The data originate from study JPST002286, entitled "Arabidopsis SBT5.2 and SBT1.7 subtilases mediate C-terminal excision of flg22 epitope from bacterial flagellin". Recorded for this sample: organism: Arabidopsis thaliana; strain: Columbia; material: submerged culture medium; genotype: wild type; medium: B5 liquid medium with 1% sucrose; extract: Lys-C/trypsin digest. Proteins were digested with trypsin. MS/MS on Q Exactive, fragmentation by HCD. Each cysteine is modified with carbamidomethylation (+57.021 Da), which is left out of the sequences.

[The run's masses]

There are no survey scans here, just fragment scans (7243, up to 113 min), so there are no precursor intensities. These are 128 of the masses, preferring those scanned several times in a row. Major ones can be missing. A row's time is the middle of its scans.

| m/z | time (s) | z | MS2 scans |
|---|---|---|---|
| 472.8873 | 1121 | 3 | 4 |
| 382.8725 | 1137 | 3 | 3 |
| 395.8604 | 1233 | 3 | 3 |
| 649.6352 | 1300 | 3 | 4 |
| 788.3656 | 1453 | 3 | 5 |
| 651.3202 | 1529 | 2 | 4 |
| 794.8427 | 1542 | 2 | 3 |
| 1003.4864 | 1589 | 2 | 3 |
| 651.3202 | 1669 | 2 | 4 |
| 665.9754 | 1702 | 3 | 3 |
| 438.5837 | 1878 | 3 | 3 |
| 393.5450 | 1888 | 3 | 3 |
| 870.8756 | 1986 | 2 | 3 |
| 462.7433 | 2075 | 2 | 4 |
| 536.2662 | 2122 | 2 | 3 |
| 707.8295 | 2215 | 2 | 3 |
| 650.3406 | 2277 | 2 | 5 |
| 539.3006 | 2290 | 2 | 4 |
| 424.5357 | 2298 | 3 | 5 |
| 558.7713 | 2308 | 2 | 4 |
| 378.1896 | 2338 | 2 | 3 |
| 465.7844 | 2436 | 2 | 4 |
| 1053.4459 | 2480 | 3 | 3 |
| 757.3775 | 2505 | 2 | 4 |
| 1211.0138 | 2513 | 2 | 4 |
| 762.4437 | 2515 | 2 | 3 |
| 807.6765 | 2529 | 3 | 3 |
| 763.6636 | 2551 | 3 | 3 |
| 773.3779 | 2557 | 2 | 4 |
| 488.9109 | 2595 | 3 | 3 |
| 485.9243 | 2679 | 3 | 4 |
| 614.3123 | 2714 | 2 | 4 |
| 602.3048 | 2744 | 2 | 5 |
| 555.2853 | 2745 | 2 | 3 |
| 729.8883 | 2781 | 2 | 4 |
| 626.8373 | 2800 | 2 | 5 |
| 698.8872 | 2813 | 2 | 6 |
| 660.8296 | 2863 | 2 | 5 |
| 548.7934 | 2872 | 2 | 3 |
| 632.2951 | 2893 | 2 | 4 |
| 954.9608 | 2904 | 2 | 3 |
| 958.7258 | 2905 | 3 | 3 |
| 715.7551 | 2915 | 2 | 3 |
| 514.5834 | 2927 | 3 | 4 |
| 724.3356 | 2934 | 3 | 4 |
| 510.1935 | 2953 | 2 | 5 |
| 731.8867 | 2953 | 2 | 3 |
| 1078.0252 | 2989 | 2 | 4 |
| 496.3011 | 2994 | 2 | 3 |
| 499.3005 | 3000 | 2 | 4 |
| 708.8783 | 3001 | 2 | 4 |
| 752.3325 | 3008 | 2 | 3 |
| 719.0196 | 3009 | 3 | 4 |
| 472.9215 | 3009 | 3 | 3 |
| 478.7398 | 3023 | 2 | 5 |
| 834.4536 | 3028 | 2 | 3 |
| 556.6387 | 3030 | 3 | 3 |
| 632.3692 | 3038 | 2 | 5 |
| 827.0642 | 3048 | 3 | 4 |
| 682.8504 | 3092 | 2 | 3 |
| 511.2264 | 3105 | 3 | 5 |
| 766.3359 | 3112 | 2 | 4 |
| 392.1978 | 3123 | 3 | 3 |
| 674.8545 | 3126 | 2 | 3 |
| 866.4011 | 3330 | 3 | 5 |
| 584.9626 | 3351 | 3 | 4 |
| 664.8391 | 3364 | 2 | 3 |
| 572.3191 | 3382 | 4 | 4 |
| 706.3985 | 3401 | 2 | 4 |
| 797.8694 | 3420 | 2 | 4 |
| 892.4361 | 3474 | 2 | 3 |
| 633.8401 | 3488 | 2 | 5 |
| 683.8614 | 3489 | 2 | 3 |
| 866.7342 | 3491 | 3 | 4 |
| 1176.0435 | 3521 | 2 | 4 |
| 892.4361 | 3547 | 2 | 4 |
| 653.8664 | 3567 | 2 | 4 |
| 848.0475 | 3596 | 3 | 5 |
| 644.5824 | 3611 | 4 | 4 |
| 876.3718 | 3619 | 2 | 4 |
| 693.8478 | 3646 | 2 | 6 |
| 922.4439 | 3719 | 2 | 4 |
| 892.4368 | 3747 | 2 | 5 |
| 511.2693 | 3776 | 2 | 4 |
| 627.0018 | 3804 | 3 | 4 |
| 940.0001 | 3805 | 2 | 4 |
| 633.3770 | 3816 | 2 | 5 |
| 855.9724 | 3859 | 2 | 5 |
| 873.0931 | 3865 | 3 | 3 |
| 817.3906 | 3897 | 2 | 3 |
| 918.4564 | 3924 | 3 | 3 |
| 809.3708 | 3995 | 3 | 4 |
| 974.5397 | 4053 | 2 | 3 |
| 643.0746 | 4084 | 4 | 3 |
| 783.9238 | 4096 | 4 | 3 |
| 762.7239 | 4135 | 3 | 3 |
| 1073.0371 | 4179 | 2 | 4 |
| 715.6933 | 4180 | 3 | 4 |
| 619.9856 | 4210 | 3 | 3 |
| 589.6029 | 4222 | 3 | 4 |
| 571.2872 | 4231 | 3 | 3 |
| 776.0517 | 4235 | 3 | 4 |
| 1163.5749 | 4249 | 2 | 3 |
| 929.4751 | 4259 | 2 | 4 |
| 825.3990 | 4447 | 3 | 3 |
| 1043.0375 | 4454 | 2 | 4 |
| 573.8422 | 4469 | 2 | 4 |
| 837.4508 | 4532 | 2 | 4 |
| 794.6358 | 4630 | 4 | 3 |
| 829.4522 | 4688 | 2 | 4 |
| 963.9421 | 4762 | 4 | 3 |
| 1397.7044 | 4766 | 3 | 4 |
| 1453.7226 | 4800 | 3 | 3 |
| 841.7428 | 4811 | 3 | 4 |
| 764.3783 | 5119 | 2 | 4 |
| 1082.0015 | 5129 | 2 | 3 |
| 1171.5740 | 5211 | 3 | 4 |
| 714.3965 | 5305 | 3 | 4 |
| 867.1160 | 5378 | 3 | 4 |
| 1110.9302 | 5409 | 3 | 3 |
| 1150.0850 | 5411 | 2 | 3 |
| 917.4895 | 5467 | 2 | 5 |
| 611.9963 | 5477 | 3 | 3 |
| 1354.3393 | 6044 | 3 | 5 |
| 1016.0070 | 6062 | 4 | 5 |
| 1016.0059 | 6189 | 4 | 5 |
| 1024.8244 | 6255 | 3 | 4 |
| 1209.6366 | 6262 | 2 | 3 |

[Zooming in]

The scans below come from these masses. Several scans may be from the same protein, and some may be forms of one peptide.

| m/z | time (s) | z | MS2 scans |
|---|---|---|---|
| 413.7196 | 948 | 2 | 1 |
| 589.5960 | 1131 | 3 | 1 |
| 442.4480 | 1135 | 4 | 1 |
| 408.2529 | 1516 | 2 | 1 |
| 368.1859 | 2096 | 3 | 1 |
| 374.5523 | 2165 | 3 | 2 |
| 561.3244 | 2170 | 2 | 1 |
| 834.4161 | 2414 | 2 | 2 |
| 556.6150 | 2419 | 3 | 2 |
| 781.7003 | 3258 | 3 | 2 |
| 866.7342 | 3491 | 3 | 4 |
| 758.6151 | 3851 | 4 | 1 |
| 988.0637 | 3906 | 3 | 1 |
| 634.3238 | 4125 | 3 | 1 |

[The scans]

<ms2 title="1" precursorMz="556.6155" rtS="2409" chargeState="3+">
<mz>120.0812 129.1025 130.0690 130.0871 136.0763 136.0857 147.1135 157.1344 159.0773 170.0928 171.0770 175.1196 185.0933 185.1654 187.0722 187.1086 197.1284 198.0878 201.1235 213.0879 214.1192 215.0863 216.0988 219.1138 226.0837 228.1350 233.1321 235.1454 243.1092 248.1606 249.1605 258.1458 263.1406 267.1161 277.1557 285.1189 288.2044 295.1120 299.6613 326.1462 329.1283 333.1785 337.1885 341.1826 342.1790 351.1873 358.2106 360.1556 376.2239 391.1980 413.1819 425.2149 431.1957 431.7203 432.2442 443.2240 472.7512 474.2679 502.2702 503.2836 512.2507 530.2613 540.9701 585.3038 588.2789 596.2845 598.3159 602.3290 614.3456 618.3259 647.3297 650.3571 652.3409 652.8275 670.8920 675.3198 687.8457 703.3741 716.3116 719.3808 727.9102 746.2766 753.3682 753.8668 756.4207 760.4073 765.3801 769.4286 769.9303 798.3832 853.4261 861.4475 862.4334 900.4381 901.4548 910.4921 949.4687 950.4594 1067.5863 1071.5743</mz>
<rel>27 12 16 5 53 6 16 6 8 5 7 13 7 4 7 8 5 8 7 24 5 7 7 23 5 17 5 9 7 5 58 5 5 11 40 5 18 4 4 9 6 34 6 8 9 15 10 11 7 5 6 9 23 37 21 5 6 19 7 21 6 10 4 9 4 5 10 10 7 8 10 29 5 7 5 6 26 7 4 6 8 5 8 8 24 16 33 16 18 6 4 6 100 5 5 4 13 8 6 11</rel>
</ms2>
Assignment: LYVQNTSPDFAVGEK [99%]
Fragment assignments:
* 120.0812 = imm F
* 129.1025 = y1-H2O
* 130.0690 = y2-NH3 2+
* 130.0871 = y1-NH3
* 136.0763 = imm Y
* 147.1135 = y1
* 159.0773 = internal GE-CO
* 185.0933 = internal SP
* 187.0722 = internal GE
* 198.0878 = internal NT-H2O
* 213.0879 = internal PD
* 216.0988 = internal NT
* 219.1138 = internal FA
* 228.1350 = internal VQ
* 235.1454 = internal YV-CO
* 243.1092 = internal QN
* 249.1605 = a2
* 258.1458 = y2-H2O
* 263.1406 = internal YV
* 277.1557 = b2
* 333.1785 = y3
* 342.1790 = internal VQN
* 358.2106 = b3-H2O
* 360.1556 = internal PDF
* 376.2239 = b3
* 391.1980 = internal YVQ
* 431.1957 = internal PDFA
* 431.7203 = y8 2+
* 432.2442 = y4
* 443.2240 = internal VQNT
* 503.2836 = y5
* 530.2613 = internal PDFAV
* 618.3259 = b5
* 650.3571 = y6
* 719.3808 = b6
* 765.3801 = y7
* 862.4334 = y8
* 949.4687 = y9

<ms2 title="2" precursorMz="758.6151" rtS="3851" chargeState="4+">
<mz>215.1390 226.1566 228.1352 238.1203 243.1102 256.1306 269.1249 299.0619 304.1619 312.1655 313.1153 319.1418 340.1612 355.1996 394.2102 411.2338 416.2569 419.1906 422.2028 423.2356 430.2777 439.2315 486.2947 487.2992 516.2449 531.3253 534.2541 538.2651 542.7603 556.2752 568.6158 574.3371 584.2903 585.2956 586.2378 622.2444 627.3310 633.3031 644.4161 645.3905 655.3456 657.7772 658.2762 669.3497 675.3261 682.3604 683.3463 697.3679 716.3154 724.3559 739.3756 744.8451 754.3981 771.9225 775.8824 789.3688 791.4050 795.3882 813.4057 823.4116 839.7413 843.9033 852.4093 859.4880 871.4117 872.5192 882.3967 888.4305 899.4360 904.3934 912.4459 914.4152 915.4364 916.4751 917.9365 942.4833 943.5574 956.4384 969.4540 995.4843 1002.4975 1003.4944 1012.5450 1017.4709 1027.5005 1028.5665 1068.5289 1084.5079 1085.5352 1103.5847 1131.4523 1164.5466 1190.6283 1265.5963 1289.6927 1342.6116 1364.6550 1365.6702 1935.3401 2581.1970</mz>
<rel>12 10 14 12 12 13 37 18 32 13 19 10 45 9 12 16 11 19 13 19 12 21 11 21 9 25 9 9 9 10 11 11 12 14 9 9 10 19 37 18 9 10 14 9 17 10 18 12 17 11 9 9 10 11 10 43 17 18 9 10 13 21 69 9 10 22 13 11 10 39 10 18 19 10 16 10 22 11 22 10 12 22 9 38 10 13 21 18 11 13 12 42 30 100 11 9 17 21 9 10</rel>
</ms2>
Assignment: DSQGKPPGM[+15.9949]IGIMPGNAVTFIDNHDTFR [98%]
Fragment assignments:
* 243.1102 = internal GNA
* 269.1249 = internal PGN
* 313.1153 = b3-H2O
* 340.1612 = internal PGNA
* 411.2338 = internal QGKP
* 423.2356 = y3
* 439.2315 = internal PGNAV
* 516.2449 = b5
* 534.2541 = b11-NH3 2+
* 538.2651 = y4
* 542.7603 = b11 2+
* 568.6158 = y15 3+
* 633.3031 = y10 2+
* 675.3261 = y5
* 789.3688 = y6
* 843.9033 = y15-NH3 2+
* 852.4093 = y15 2+
* 904.3934 = y7
* 914.4152 = b9
* 917.9365 = y16 2+
* 1017.4709 = y8
* 1027.5005 = b10
* 1084.5079 = b11
* 1164.5466 = y9
* 1265.5963 = y10
* 1364.6550 = y11
* 1365.6702 = y11 13C

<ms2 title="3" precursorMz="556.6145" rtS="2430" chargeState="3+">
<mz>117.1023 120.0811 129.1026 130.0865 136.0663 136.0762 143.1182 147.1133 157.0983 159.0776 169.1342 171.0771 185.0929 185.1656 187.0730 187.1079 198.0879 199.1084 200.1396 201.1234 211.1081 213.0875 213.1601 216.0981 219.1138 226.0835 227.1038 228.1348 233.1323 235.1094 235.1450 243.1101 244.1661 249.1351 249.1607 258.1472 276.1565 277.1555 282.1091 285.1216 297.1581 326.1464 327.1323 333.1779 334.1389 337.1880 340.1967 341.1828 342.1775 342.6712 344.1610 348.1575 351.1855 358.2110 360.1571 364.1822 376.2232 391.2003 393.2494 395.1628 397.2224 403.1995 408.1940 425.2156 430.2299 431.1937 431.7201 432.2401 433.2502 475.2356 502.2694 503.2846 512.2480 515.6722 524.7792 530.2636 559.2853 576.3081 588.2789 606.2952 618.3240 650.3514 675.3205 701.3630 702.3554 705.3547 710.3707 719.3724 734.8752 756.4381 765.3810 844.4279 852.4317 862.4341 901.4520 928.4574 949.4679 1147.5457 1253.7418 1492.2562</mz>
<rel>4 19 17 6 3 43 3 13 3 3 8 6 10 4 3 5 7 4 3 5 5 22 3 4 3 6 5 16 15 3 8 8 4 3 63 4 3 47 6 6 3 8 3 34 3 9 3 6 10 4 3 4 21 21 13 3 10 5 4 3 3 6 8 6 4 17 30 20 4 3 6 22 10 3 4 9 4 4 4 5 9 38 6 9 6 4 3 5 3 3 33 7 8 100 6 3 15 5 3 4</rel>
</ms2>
The same precursor as scan 1 and at about the same time. Shared peaks include scan 1's y1, y3, y5, y6, y7, y8, y8 2+ and y9.
Assignment: LYVQNTSPDFAVGEK [99%]
Fragment assignments:
* 120.0811 = imm F
* 129.1026 = y1-H2O
* 130.0865 = y1-NH3
* 136.0762 = imm Y
* 147.1133 = y1
* 157.0983 = internal VG
* 159.0776 = internal GE-CO
* 185.0929 = internal SP
* 187.0730 = internal GE
* 198.0879 = internal NT-H2O
* 200.1396 = internal VQ-CO
* 213.0875 = internal PD
* 216.0981 = internal NT
* 219.1138 = internal FA
* 228.1348 = internal VQ
* 243.1101 = internal QN
* 249.1607 = a2
* 258.1472 = y2-H2O
* 276.1565 = y2
* 277.1555 = b2
* 333.1779 = y3
* 334.1389 = internal DFA
* 342.1775 = internal VQN
* 358.2110 = b3-H2O
* 360.1571 = internal PDF
* 376.2232 = b3
* 391.2003 = internal YVQ
* 431.1937 = internal PDFA
* 431.7201 = y8 2+
* 475.2356 = y9 2+
* 503.2846 = y5
* 530.2636 = internal PDFAV
* 618.3240 = b5
* 650.3514 = y6
* 701.3630 = b6-H2O
* 719.3724 = b6
* 765.3810 = y7
* 844.4279 = y8-H2O
* 862.4341 = y8
* 949.4679 = y9
* 1147.5457 = b10-H2O

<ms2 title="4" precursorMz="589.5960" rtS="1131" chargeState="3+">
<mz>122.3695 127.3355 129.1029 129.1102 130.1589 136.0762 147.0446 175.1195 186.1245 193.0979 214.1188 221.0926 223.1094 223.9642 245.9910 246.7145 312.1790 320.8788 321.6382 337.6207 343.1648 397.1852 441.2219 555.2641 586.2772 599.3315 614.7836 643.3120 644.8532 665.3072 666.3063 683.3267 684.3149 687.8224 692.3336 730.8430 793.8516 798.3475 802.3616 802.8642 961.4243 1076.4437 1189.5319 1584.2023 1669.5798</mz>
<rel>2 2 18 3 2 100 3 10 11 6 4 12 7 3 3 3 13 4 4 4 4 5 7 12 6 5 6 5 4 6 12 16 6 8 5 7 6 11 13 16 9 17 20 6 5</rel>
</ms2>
Assignment: YGGDGKLDYDQNEHR [99%]
Fragment assignments:
* 136.0762 = imm Y
* 175.1195 = y1
* 186.1245 = internal GK
* 193.0979 = a2
* 221.0926 = b2
* 312.1790 = y2
* 441.2219 = y3
* 555.2641 = y4
* 665.3072 = y5-H2O
* 683.3267 = y5
* 687.8224 = y11 2+
* 793.8516 = y14-NH3 2+
* 798.3475 = y6
* 802.3616 = y14 2+
* 802.8642 = y14 2+ 13C
* 961.4243 = y7
* 1076.4437 = y8
* 1189.5319 = y9

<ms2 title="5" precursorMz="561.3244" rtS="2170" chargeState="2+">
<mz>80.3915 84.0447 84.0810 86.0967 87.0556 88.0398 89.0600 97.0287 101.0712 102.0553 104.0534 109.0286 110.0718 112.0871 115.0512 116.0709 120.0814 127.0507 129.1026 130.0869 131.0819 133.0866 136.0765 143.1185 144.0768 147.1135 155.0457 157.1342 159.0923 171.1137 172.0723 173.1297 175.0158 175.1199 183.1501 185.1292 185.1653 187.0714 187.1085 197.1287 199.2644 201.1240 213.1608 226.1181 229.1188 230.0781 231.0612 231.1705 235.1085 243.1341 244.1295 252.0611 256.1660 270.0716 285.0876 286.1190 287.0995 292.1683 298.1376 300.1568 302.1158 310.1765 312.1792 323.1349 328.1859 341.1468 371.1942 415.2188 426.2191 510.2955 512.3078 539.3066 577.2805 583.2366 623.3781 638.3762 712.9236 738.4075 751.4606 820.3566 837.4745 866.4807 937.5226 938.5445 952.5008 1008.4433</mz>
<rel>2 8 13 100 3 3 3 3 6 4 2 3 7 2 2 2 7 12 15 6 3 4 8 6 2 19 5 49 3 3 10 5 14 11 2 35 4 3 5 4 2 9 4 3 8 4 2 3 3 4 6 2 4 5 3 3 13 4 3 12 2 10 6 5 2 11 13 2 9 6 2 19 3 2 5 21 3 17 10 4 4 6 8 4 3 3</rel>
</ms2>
Assignment: ALADIVINHR [99%]
Fragment assignments:
* 86.0967 = imm L/I
* 87.0556 = imm N
* 88.0398 = imm D
* 110.0718 = imm H
* 112.0871 = imm R-NH3
* 157.1342 = a2
* 175.1199 = y1
* 185.1292 = b2
* 185.1653 = internal IV-CO
* 187.0714 = internal AD
* 201.1240 = internal DI-CO
* 213.1608 = internal IV
* 229.1188 = internal DI
* 256.1660 = b3
* 300.1568 = internal LAD
* 312.1792 = y2
* 328.1859 = internal DIV
* 371.1942 = b4
* 426.2191 = y3
* 539.3066 = y4
* 638.3762 = y5
* 751.4606 = y6
* 866.4807 = y7
* 937.5226 = y8

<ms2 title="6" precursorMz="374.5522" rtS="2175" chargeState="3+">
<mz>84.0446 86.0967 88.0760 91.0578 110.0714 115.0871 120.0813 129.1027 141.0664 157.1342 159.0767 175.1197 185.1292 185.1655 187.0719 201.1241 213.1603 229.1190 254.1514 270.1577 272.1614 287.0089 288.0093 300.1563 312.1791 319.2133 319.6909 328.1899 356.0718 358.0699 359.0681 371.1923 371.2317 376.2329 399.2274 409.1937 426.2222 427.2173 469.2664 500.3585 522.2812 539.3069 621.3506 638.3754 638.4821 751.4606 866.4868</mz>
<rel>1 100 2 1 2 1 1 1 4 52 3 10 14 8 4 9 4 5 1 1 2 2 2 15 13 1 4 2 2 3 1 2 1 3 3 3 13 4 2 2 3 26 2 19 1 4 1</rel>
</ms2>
The same neutral mass as scan 5, in a different charge state and at about the same time. The peaks in common include that scan's b4, y1, y2, y3, y4, y5, y6 and y7.
Assignment: ALADIVINHR [99%]
Fragment assignments:
* 86.0967 = imm L/I
* 110.0714 = imm H
* 157.1342 = a2
* 159.0767 = internal AD-CO
* 175.1197 = y1
* 185.1292 = b2
* 185.1655 = internal IV-CO
* 187.0719 = internal AD
* 201.1241 = internal DI-CO
* 213.1603 = internal IV
* 229.1190 = internal DI
* 270.1577 = y4 2+
* 300.1563 = internal LAD
* 312.1791 = y2
* 319.6909 = y5 2+
* 328.1899 = internal DIV
* 371.1923 = b4
* 376.2329 = y6 2+
* 399.2274 = internal ADIV
* 409.1937 = y3-NH3
* 426.2222 = y3
* 469.2664 = y8 2+
* 522.2812 = y4-NH3
* 539.3069 = y4
* 621.3506 = y5-NH3
* 638.3754 = y5
* 751.4606 = y6
* 866.4868 = y7

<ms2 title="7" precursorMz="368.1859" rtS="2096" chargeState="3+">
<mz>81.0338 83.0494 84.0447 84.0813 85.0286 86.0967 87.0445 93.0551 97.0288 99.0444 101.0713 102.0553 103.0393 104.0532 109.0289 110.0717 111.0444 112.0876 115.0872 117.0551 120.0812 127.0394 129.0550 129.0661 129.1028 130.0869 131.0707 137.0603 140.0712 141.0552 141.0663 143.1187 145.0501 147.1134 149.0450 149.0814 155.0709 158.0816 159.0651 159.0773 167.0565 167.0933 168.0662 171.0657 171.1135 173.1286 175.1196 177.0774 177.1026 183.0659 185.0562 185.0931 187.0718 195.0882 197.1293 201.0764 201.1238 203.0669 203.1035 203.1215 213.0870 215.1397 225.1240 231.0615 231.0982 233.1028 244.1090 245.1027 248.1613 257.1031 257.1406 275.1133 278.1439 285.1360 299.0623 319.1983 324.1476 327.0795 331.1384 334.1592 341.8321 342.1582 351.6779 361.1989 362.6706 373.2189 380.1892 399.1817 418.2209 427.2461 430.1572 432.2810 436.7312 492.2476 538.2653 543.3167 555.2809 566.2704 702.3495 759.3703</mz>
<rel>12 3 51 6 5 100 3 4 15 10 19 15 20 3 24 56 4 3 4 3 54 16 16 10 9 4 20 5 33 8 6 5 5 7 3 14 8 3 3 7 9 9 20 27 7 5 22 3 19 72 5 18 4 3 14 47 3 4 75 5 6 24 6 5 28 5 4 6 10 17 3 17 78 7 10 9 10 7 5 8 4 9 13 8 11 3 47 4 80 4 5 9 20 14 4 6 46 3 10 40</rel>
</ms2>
Assignment: TEIGFHGWR [99%]
Fragment assignments:
* 84.0447 = imm E-H2O
* 86.0967 = imm L/I
* 102.0553 = imm E
* 110.0717 = imm H
* 112.0876 = imm R-NH3
* 120.0812 = imm F
* 143.1187 = internal IG-CO
* 167.0933 = internal HG-CO
* 171.1135 = internal IG
* 175.1196 = y1
* 195.0882 = internal HG
* 203.1035 = a2
* 213.0870 = b2-H2O
* 231.0982 = b2
* 244.1090 = internal GW
* 257.1406 = internal FH-CO
* 278.1439 = y4 2+
* 285.1360 = internal FH
* 342.1582 = internal GFH
* 351.6779 = y5 2+
* 361.1989 = y2
* 380.1892 = y6 2+
* 399.1817 = internal GFHG
* 418.2209 = y3
* 436.7312 = y7 2+
* 492.2476 = y8-H2O 2+
* 555.2809 = y4
* 702.3495 = y5
* 759.3703 = y6

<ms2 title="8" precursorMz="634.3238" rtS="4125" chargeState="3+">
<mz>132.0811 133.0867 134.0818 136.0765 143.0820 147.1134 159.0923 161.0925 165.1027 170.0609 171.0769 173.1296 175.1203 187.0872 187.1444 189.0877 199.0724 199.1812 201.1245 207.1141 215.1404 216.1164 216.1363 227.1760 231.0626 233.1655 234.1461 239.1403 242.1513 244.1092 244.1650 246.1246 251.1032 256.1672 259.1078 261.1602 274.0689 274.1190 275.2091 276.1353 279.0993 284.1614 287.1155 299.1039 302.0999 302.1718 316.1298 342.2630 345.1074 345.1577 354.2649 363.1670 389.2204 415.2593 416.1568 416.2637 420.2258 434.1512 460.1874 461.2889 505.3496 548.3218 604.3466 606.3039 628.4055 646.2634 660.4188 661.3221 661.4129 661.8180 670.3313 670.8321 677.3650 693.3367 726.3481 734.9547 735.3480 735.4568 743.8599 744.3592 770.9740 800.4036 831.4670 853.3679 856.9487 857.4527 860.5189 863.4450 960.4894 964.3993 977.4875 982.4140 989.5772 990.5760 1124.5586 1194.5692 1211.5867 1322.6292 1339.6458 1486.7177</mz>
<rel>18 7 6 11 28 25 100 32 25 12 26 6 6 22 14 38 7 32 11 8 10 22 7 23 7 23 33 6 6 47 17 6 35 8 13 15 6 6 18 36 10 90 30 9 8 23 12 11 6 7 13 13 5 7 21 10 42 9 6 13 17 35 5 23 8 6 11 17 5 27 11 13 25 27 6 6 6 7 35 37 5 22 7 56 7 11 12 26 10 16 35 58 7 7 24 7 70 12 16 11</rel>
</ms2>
Assignment: STLLFQSFNWESWKK [99%]
Fragment assignments:
* 147.1134 = y1
* 159.0923 = imm W
* 161.0925 = a2
* 171.0769 = b2-H2O
* 187.1444 = internal TL-CO
* 189.0877 = b2
* 199.1812 = internal LL-CO
* 215.1404 = internal TL
* 227.1760 = internal LL
* 233.1655 = internal LF-CO
* 246.1246 = internal SW-CO
* 261.1602 = internal LF
* 274.1190 = internal SW
* 275.2091 = y2
* 276.1353 = internal FQ
* 284.1614 = b3-H2O
* 302.1718 = b3
* 316.1298 = internal WE
* 345.1577 = internal FQS-H2O
* 363.1670 = internal FQS
* 389.2204 = internal LFQ
* 415.2593 = b4
* 461.2889 = y3
* 548.3218 = y4
* 606.3039 = y9 2+
* 661.3221 = y10-H2O 2+
* 661.8180 = y10-NH3 2+
* 670.3313 = y10 2+
* 670.8321 = y10 2+ 13C
* 677.3650 = y5
* 735.3480 = y11-NH3 2+
* 743.8599 = y11 2+
* 744.3592 = y11 2+ 13C
* 800.4036 = y12 2+
* 856.9487 = y13 2+
* 857.4527 = y13 2+ 13C
* 863.4450 = y6
* 977.4875 = y7
* 1124.5586 = y8
* 1194.5692 = y9-NH3
* 1211.5867 = y9
* 1322.6292 = y10-NH3
* 1339.6458 = y10
* 1486.7177 = y11

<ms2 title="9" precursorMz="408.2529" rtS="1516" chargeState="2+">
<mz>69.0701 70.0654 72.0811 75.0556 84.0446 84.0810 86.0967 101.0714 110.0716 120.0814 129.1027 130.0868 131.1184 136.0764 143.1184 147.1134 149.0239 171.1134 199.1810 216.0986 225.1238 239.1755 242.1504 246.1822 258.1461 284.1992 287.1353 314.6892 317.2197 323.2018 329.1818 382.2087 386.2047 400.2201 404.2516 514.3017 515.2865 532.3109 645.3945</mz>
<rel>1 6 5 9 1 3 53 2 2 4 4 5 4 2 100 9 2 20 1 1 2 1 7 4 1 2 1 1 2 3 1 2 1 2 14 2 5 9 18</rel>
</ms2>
Assignment: GILQSAVK [99%]
Fragment assignments:
* 72.0811 = imm V
* 84.0446 = imm Q-NH3
* 84.0810 = imm K-NH3
* 86.0967 = imm L/I
* 101.0714 = imm Q
* 129.1027 = y1-H2O
* 130.0868 = y1-NH3
* 143.1184 = a2
* 147.1134 = y1
* 171.1134 = b2
* 216.0986 = internal QS
* 242.1504 = internal LQ
* 246.1822 = y2
* 258.1461 = y5-NH3 2+
* 284.1992 = b3
* 287.1353 = internal QSA
* 314.6892 = y6-NH3 2+
* 317.2197 = y3
* 323.2018 = y6 2+
* 329.1818 = internal LQS
* 386.2047 = internal QSAV
* 400.2201 = internal LQSA
* 404.2516 = y4
* 514.3017 = y5-H2O
* 515.2865 = y5-NH3
* 532.3109 = y5
* 645.3945 = y6

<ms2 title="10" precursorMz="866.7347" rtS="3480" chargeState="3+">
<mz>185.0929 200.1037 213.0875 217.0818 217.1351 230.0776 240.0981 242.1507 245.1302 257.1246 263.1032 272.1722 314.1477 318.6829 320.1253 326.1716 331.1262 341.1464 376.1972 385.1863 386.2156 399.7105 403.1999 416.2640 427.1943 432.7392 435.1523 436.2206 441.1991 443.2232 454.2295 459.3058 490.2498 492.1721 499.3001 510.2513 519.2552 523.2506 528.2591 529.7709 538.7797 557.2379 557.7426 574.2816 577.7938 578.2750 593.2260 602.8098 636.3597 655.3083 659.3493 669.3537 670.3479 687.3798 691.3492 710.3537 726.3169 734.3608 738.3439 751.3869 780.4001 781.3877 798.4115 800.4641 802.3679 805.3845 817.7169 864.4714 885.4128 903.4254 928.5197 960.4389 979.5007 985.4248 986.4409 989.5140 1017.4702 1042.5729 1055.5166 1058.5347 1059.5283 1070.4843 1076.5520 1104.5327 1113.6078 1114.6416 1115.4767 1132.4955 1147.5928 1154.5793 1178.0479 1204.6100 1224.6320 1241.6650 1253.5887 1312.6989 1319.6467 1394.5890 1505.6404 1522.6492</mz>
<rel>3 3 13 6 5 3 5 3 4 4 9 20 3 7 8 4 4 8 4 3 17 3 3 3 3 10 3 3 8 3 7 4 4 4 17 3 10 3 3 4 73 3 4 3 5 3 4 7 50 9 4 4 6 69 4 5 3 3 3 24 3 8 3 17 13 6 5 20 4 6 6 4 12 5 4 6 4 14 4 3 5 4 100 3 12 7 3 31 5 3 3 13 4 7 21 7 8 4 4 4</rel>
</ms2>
Assignment: FPGTGNLDTGGDFDGAPDIDHLNPR [98%]
Fragment assignments:
* 185.0929 = internal PD-CO
* 213.0875 = internal PD
* 217.0818 = internal DT
* 217.1351 = a2
* 230.0776 = internal GGD
* 245.1302 = b2
* 263.1032 = internal DF
* 272.1722 = y2
* 318.6829 = y5 2+
* 320.1253 = internal GDF
* 326.1716 = internal PDI
* 331.1262 = internal DTGG
* 341.1464 = internal DGAP
* 376.1972 = y6 2+
* 385.1863 = b4-H2O
* 386.2156 = y3
* 403.1999 = b4
* 427.1943 = internal PGTGN
* 432.7392 = y7 2+
* 435.1523 = internal GDFD
* 441.1991 = internal PDID
* 490.2498 = y8 2+
* 499.3001 = y4
* 529.7709 = y9-H2O 2+
* 538.7797 = y9 2+
* 557.2379 = b6-NH3
* 602.8098 = y11 2+
* 636.3597 = y5
* 734.3608 = y6-NH3
* 751.3869 = y6
* 802.3679 = b8
* 817.7169 = y24 3+
* 864.4714 = y7
* 885.4128 = b9-H2O
* 903.4254 = b9
* 960.4389 = b10
* 979.5007 = y8
* 1017.4702 = b11
* 1058.5347 = y9-H2O
* 1059.5283 = y9-NH3
* 1076.5520 = y9
* 1115.4767 = b12-NH3
* 1132.4955 = b12
* 1147.5928 = y10
* 1204.6100 = y11
* 1319.6467 = y12
* 1394.5890 = b14
* 1522.6492 = b16

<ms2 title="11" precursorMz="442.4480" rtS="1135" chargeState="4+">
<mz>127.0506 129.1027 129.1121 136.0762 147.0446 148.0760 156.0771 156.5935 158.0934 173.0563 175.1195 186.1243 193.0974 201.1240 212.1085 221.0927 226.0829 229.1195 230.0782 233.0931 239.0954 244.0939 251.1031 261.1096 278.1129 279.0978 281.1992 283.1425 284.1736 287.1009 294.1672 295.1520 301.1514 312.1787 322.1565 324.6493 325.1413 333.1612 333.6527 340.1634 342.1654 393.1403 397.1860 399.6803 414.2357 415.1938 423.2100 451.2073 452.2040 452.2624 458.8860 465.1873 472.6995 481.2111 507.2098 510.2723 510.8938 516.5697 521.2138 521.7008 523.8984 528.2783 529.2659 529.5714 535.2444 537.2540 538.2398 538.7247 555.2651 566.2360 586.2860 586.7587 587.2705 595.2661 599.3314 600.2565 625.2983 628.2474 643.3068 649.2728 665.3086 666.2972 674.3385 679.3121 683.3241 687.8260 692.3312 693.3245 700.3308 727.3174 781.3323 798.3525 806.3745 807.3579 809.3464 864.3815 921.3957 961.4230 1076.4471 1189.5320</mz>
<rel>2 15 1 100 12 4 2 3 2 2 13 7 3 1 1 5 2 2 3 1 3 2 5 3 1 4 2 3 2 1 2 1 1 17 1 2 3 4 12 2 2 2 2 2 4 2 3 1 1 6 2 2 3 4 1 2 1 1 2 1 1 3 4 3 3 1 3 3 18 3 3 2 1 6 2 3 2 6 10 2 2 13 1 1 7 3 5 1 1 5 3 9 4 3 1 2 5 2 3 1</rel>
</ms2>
The same neutral mass as scan 4, at another charge and at about the same time. Shared peaks include that scan's y2, y4, y5, y6, y7, y8, y9 and y11 2+.
Assignment: YGGDGKLDYDQNEHR [99%]
Fragment assignments:
* 136.0762 = imm Y
* 156.5935 = y2 2+
* 158.0934 = y1-NH3
* 173.0563 = internal GD
* 175.1195 = y1
* 186.1243 = internal GK
* 193.0974 = a2
* 201.1240 = internal LD-CO
* 212.1085 = y3-H2O 2+
* 221.0927 = b2
* 229.1195 = internal LD
* 230.0782 = internal GGD
* 244.0939 = internal DQ
* 251.1031 = internal DY-CO
* 278.1129 = b3
* 279.0978 = internal DY
* 287.1009 = internal GGDG
* 294.1672 = y2-H2O
* 295.1520 = y2-NH3
* 301.1514 = internal DGK
* 312.1787 = y2
* 333.1612 = y5-H2O 2+
* 333.6527 = y5-NH3 2+
* 342.1654 = y5 2+
* 393.1403 = b4
* 399.6803 = y6 2+
* 414.2357 = internal DGKL
* 423.2100 = y3-H2O
* 458.8860 = y11 3+
* 472.6995 = y7-NH3 2+
* 481.2111 = y7 2+
* 507.2098 = internal LDYD
* 535.2444 = y14 3+
* 537.2540 = y4-H2O
* 538.2398 = y4-NH3
* 538.7247 = y8 2+
* 555.2651 = y4
* 586.7587 = y9-NH3 2+
* 595.2661 = y9 2+
* 665.3086 = y5-H2O
* 666.2972 = y5-NH3
* 679.3121 = y11-NH3 2+
* 683.3241 = y5
* 687.8260 = y11 2+
* 781.3323 = y6-NH3
* 798.3525 = y6
* 806.3745 = b8
* 961.4230 = y7
* 1076.4471 = y8
* 1189.5320 = y9

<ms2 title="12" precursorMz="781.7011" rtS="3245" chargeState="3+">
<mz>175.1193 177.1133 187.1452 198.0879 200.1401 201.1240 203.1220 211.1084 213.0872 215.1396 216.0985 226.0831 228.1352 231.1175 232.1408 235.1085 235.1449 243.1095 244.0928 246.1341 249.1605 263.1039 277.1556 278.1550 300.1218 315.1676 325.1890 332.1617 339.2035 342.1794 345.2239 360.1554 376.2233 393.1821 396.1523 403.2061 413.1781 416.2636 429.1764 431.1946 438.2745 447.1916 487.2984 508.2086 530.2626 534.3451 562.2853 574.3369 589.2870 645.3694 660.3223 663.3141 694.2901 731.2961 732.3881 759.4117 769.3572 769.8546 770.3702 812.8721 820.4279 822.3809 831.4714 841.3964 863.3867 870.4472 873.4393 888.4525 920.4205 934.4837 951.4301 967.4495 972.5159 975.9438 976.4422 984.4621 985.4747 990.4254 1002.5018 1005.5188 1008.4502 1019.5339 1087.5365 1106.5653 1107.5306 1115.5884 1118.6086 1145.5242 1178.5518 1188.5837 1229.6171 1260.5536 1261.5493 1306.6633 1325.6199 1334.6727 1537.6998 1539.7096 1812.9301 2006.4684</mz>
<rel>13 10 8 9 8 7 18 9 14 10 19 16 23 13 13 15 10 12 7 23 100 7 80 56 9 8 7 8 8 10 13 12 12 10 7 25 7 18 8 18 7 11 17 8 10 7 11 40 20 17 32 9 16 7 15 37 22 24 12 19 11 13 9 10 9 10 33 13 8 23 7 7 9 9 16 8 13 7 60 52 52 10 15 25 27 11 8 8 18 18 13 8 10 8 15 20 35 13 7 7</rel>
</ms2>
Compared with scan 1, the neutral mass is about 675.26 Da heavier. Recurring here: that scan's b2 and b3. Moved by the same mass: scan 1's y1 to 822.3809 (y6 here), y3 to 1008.4502 (y8 here), y5 to 1178.5518 (y10 here), y6 to 1325.6199 (y11 here), y8 to 1537.6998 (y13 here).
Assignment: LYVQNTSPDFAVGEKWDDMK [99%]
Fragment assignments:
* 228.1352 = internal AVG
* 249.1605 = a2
* 277.1556 = b2
* 278.1550 = y2
* 300.1218 = internal SPD
* 315.1676 = internal GEK
* 342.1794 = internal VQN
* 360.1554 = internal PDF
* 376.2233 = b3
* 393.1821 = y3
* 431.1946 = internal PDFA
* 447.1916 = internal SPDF
* 508.2086 = y4
* 530.2626 = internal PDFAV
* 663.3141 = y11 2+
* 694.2901 = y5
* 769.3572 = y13 2+
* 769.8546 = y13 2+ 13C
* 812.8721 = y14 2+
* 822.3809 = y6
* 863.3867 = y15 2+
* 920.4205 = y16 2+
* 951.4301 = y7
* 967.4495 = b17-NH3 2+
* 975.9438 = y17-NH3 2+
* 976.4422 = y17-NH3 2+ 13C
* 984.4621 = y17 2+
* 990.4254 = y8-H2O
* 1008.4502 = y8
* 1107.5306 = y9
* 1178.5518 = y10
* 1325.6199 = y11
* 1537.6998 = y13

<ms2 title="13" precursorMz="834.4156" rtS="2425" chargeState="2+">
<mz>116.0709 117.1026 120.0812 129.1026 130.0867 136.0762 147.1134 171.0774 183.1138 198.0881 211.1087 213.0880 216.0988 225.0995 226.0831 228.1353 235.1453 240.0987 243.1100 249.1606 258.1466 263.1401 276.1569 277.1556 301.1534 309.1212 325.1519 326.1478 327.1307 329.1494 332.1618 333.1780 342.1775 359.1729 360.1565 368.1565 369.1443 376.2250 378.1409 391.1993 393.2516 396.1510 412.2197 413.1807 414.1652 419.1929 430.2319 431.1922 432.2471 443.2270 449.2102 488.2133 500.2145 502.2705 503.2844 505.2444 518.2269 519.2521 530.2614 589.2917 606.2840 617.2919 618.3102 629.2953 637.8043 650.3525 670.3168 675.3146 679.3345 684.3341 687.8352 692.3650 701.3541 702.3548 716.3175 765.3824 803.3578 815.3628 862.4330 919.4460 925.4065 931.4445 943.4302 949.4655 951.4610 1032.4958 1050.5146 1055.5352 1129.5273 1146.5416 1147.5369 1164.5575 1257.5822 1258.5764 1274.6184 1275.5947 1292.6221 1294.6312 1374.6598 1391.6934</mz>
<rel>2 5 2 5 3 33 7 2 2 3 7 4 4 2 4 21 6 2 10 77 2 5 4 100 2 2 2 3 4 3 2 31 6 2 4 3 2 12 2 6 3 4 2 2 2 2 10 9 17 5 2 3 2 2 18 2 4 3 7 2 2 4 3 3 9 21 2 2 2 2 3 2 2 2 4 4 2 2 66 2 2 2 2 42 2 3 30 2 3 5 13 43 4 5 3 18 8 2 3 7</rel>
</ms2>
Same neutral mass as scan 3, at another charge and at about the same time. Shared peaks include that scan's y1, y2, y3, y5, y6, y7, y8 and y9.
Assignment: LYVQNTSPDFAVGEK [99%]
Fragment assignments:
* 120.0812 = imm F
* 129.1026 = y1-H2O
* 130.0867 = y1-NH3
* 136.0762 = imm Y
* 147.1134 = y1
* 198.0881 = internal NT-H2O
* 213.0880 = internal PD
* 216.0988 = internal NT
* 228.1353 = internal VQ
* 235.1453 = internal YV-CO
* 243.1100 = internal QN
* 249.1606 = a2
* 258.1466 = y2-H2O
* 263.1401 = internal YV
* 276.1569 = y2
* 277.1556 = b2
* 333.1780 = y3
* 342.1775 = internal VQN
* 360.1565 = internal PDF
* 376.2250 = b3
* 391.1993 = internal YVQ
* 431.1922 = internal QNTS
* 432.2471 = y4
* 443.2270 = internal VQNT
* 503.2844 = y5
* 505.2444 = internal YVQN
* 530.2614 = internal PDFAV
* 637.8043 = y12-H2O 2+
* 650.3525 = y6
* 687.8352 = y13-NH3 2+
* 702.3548 = b6-NH3
* 765.3824 = y7
* 862.4330 = y8
* 949.4655 = y9
* 1032.4958 = y10-H2O
* 1050.5146 = y10
* 1146.5416 = y11-H2O
* 1147.5369 = b10-H2O
* 1164.5575 = y11
* 1275.5947 = y12-NH3
* 1292.6221 = y12
* 1391.6934 = y13

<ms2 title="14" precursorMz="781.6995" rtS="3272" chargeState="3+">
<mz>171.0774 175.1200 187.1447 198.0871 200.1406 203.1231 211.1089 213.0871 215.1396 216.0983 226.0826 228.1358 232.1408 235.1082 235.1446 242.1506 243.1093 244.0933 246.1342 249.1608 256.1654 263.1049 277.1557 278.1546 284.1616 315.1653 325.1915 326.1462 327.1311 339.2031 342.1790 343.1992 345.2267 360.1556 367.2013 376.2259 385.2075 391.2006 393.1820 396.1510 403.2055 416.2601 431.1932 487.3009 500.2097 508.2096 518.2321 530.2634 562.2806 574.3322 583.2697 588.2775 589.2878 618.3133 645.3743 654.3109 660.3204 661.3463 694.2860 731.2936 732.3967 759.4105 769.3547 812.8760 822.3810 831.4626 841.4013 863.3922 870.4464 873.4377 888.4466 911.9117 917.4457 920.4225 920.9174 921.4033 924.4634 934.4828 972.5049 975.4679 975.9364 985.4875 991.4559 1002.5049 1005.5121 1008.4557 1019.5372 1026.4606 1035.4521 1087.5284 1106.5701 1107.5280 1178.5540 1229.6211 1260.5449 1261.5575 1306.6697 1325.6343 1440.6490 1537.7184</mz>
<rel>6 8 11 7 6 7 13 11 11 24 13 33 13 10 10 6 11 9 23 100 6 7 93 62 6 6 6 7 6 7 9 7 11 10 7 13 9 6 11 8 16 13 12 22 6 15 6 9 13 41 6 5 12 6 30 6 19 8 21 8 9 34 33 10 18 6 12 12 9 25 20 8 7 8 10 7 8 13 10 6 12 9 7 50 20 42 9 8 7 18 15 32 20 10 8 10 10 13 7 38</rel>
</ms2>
The same precursor as scan 12 and at about the same time. Recurring here: scan 12's y9, y10, y11, y13, y13 2+, y14 2+, y15 2+ and y16 2+.
Assignment: LYVQNTSPDFAVGEKWDDMK [90%]
Fragment assignments:
* 228.1358 = internal AVG
* 249.1608 = a2
* 277.1557 = b2
* 278.1546 = y2
* 315.1653 = internal GEK
* 342.1790 = internal VQN
* 360.1556 = internal PDF
* 376.2259 = b3
* 391.2006 = internal YVQ
* 393.1820 = y3
* 431.1932 = internal QNTS
* 508.2096 = y4
* 530.2634 = internal PDFAV
* 618.3133 = b5
* 654.3109 = y11-H2O 2+
* 694.2860 = y5
* 769.3547 = y13 2+
* 812.8760 = y14 2+
* 822.3810 = y6
* 863.3922 = y15 2+
* 911.9117 = y16-NH3 2+
* 920.4225 = y16 2+
* 920.9174 = y16 2+ 13C
* 975.9364 = y17-NH3 2+
* 1008.4557 = y8
* 1107.5280 = y9
* 1178.5540 = y10
* 1325.6343 = y11
* 1440.6490 = y12
* 1537.7184 = y13

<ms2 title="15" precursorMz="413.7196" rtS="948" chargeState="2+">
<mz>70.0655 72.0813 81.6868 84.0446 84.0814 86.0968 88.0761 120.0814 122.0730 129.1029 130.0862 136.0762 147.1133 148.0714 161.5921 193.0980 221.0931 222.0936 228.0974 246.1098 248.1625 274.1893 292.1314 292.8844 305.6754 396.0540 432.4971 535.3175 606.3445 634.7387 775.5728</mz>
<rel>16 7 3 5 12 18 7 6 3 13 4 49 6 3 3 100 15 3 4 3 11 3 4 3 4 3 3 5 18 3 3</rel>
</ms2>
Assignment: GYASSITK [95%]
Fragment assignments:
* 84.0814 = imm K-NH3
* 86.0968 = imm L/I
* 129.1029 = y1-H2O
* 130.0862 = y1-NH3
* 136.0762 = imm Y
* 147.1133 = y1
* 193.0980 = a2
* 221.0931 = b2
* 228.0974 = internal ASS-H2O
* 246.1098 = internal ASS
* 248.1625 = y2
* 292.1314 = b3
* 535.3175 = y5
* 606.3445 = y6

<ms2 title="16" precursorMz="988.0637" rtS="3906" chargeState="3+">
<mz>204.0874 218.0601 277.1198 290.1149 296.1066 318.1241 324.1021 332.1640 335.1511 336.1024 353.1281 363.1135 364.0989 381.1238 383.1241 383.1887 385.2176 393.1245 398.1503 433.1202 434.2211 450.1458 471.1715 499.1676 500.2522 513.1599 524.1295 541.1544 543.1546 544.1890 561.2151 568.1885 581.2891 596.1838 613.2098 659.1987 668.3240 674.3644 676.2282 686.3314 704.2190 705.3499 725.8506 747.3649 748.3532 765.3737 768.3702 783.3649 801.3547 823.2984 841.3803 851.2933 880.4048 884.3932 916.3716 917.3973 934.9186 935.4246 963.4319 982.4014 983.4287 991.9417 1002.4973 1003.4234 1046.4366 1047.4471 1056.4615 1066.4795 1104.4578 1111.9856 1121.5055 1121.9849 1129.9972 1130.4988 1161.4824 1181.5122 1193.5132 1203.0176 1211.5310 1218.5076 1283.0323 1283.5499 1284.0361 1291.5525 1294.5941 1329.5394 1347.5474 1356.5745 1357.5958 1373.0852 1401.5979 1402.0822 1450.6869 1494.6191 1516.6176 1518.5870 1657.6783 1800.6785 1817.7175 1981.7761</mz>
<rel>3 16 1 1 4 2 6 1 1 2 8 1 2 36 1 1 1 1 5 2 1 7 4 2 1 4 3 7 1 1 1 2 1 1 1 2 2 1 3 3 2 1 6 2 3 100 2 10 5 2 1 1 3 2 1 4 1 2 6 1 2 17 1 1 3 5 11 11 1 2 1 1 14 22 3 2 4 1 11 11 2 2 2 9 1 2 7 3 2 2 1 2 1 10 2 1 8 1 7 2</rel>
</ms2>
Assignment: CGYCYFEGGTSDDRLDWDPSFVCR [99%]
Fragment assignments:
* 218.0601 = b2
* 277.1198 = internal FE
* 296.1066 = internal YC-CO
* 318.1241 = y2-NH3
* 324.1021 = internal YC
* 332.1640 = internal PSF
* 335.1511 = y2
* 353.1281 = a3
* 363.1135 = b3-H2O
* 381.1238 = b3
* 383.1887 = y6 2+
* 434.2211 = y3
* 471.1715 = internal CYF
* 500.2522 = internal DDRL
* 513.1599 = a4
* 541.1544 = b4
* 544.1890 = internal GYCY
* 581.2891 = y4
* 668.3240 = y5
* 676.2282 = a5
* 704.2190 = b5
* 725.8506 = y11 2+
* 747.3649 = y6-H2O
* 748.3532 = y6-NH3
* 765.3737 = y6
* 783.3649 = y12 2+
* 823.2984 = a6
* 851.2933 = b6
* 880.4048 = y7
* 884.3932 = y14 2+
* 934.9186 = y15 2+
* 935.4246 = y15 2+ 13C
* 963.4319 = y16 2+
* 982.4014 = parent-NH3 3+
* 983.4287 = y17-NH3 2+
* 991.9417 = y17 2+
* 1047.4471 = y18-H2O 2+
* 1056.4615 = y18 2+
* 1066.4795 = y8
* 1129.9972 = y19 2+
* 1130.4988 = y19 2+ 13C
* 1181.5122 = y9
* 1203.0176 = y20-NH3 2+
* 1211.5310 = y20 2+
* 1283.0323 = y21-NH3 2+
* 1291.5525 = y21 2+
* 1294.5941 = y10
* 1373.0852 = y22 2+
* 1401.5979 = y23 2+
* 1450.6869 = y11

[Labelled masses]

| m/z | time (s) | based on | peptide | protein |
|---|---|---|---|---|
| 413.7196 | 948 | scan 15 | GYASSITK | AMY1 |
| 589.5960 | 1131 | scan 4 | YGGDGKLDYDQNEHR | AMY1 |
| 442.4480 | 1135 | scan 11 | YGGDGKLDYDQNEHR | AMY1 |
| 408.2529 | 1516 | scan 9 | GILQSAVK | AMY1 |
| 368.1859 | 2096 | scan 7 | TEIGFHGWR | AMY1 |
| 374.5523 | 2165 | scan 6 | ALADIVINHR | AMY1 |
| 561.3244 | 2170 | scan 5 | ALADIVINHR | AMY1 |
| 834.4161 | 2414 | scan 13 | LYVQNTSPDFAVGEK | AMY1 |
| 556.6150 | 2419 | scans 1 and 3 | LYVQNTSPDFAVGEK | AMY1 |
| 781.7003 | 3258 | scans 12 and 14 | LYVQNTSPDFAVGEKWDDMK | AMY1 |
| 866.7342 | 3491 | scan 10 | FPGTGNLDTGGDFDGAPDIDHLNPR | AMY1 |
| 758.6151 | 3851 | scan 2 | DSQGKPPGM[+15.9949]IGIMPGNAVTFIDNHDTFR | AMY1 |
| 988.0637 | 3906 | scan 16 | CGYCYFEGGTSDDRLDWDPSFVCR | AMY1 |
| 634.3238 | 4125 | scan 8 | STLLFQSFNWESWKK | AMY1 |

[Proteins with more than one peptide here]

- Scans 1, 2, 3, 4, 5, 6, 7, 8, 9, 10, 11, 12, 13, 14, 15 and 16: 11 peptides of Alpha-amylase 1 (AMY1, Q8VZ56, Arabidopsis thaliana). These scans cover residues 25-39, 109-118, 127-150, 155-179, 193-201, 207-249, 273-280 and 288-315 of its 423 residues.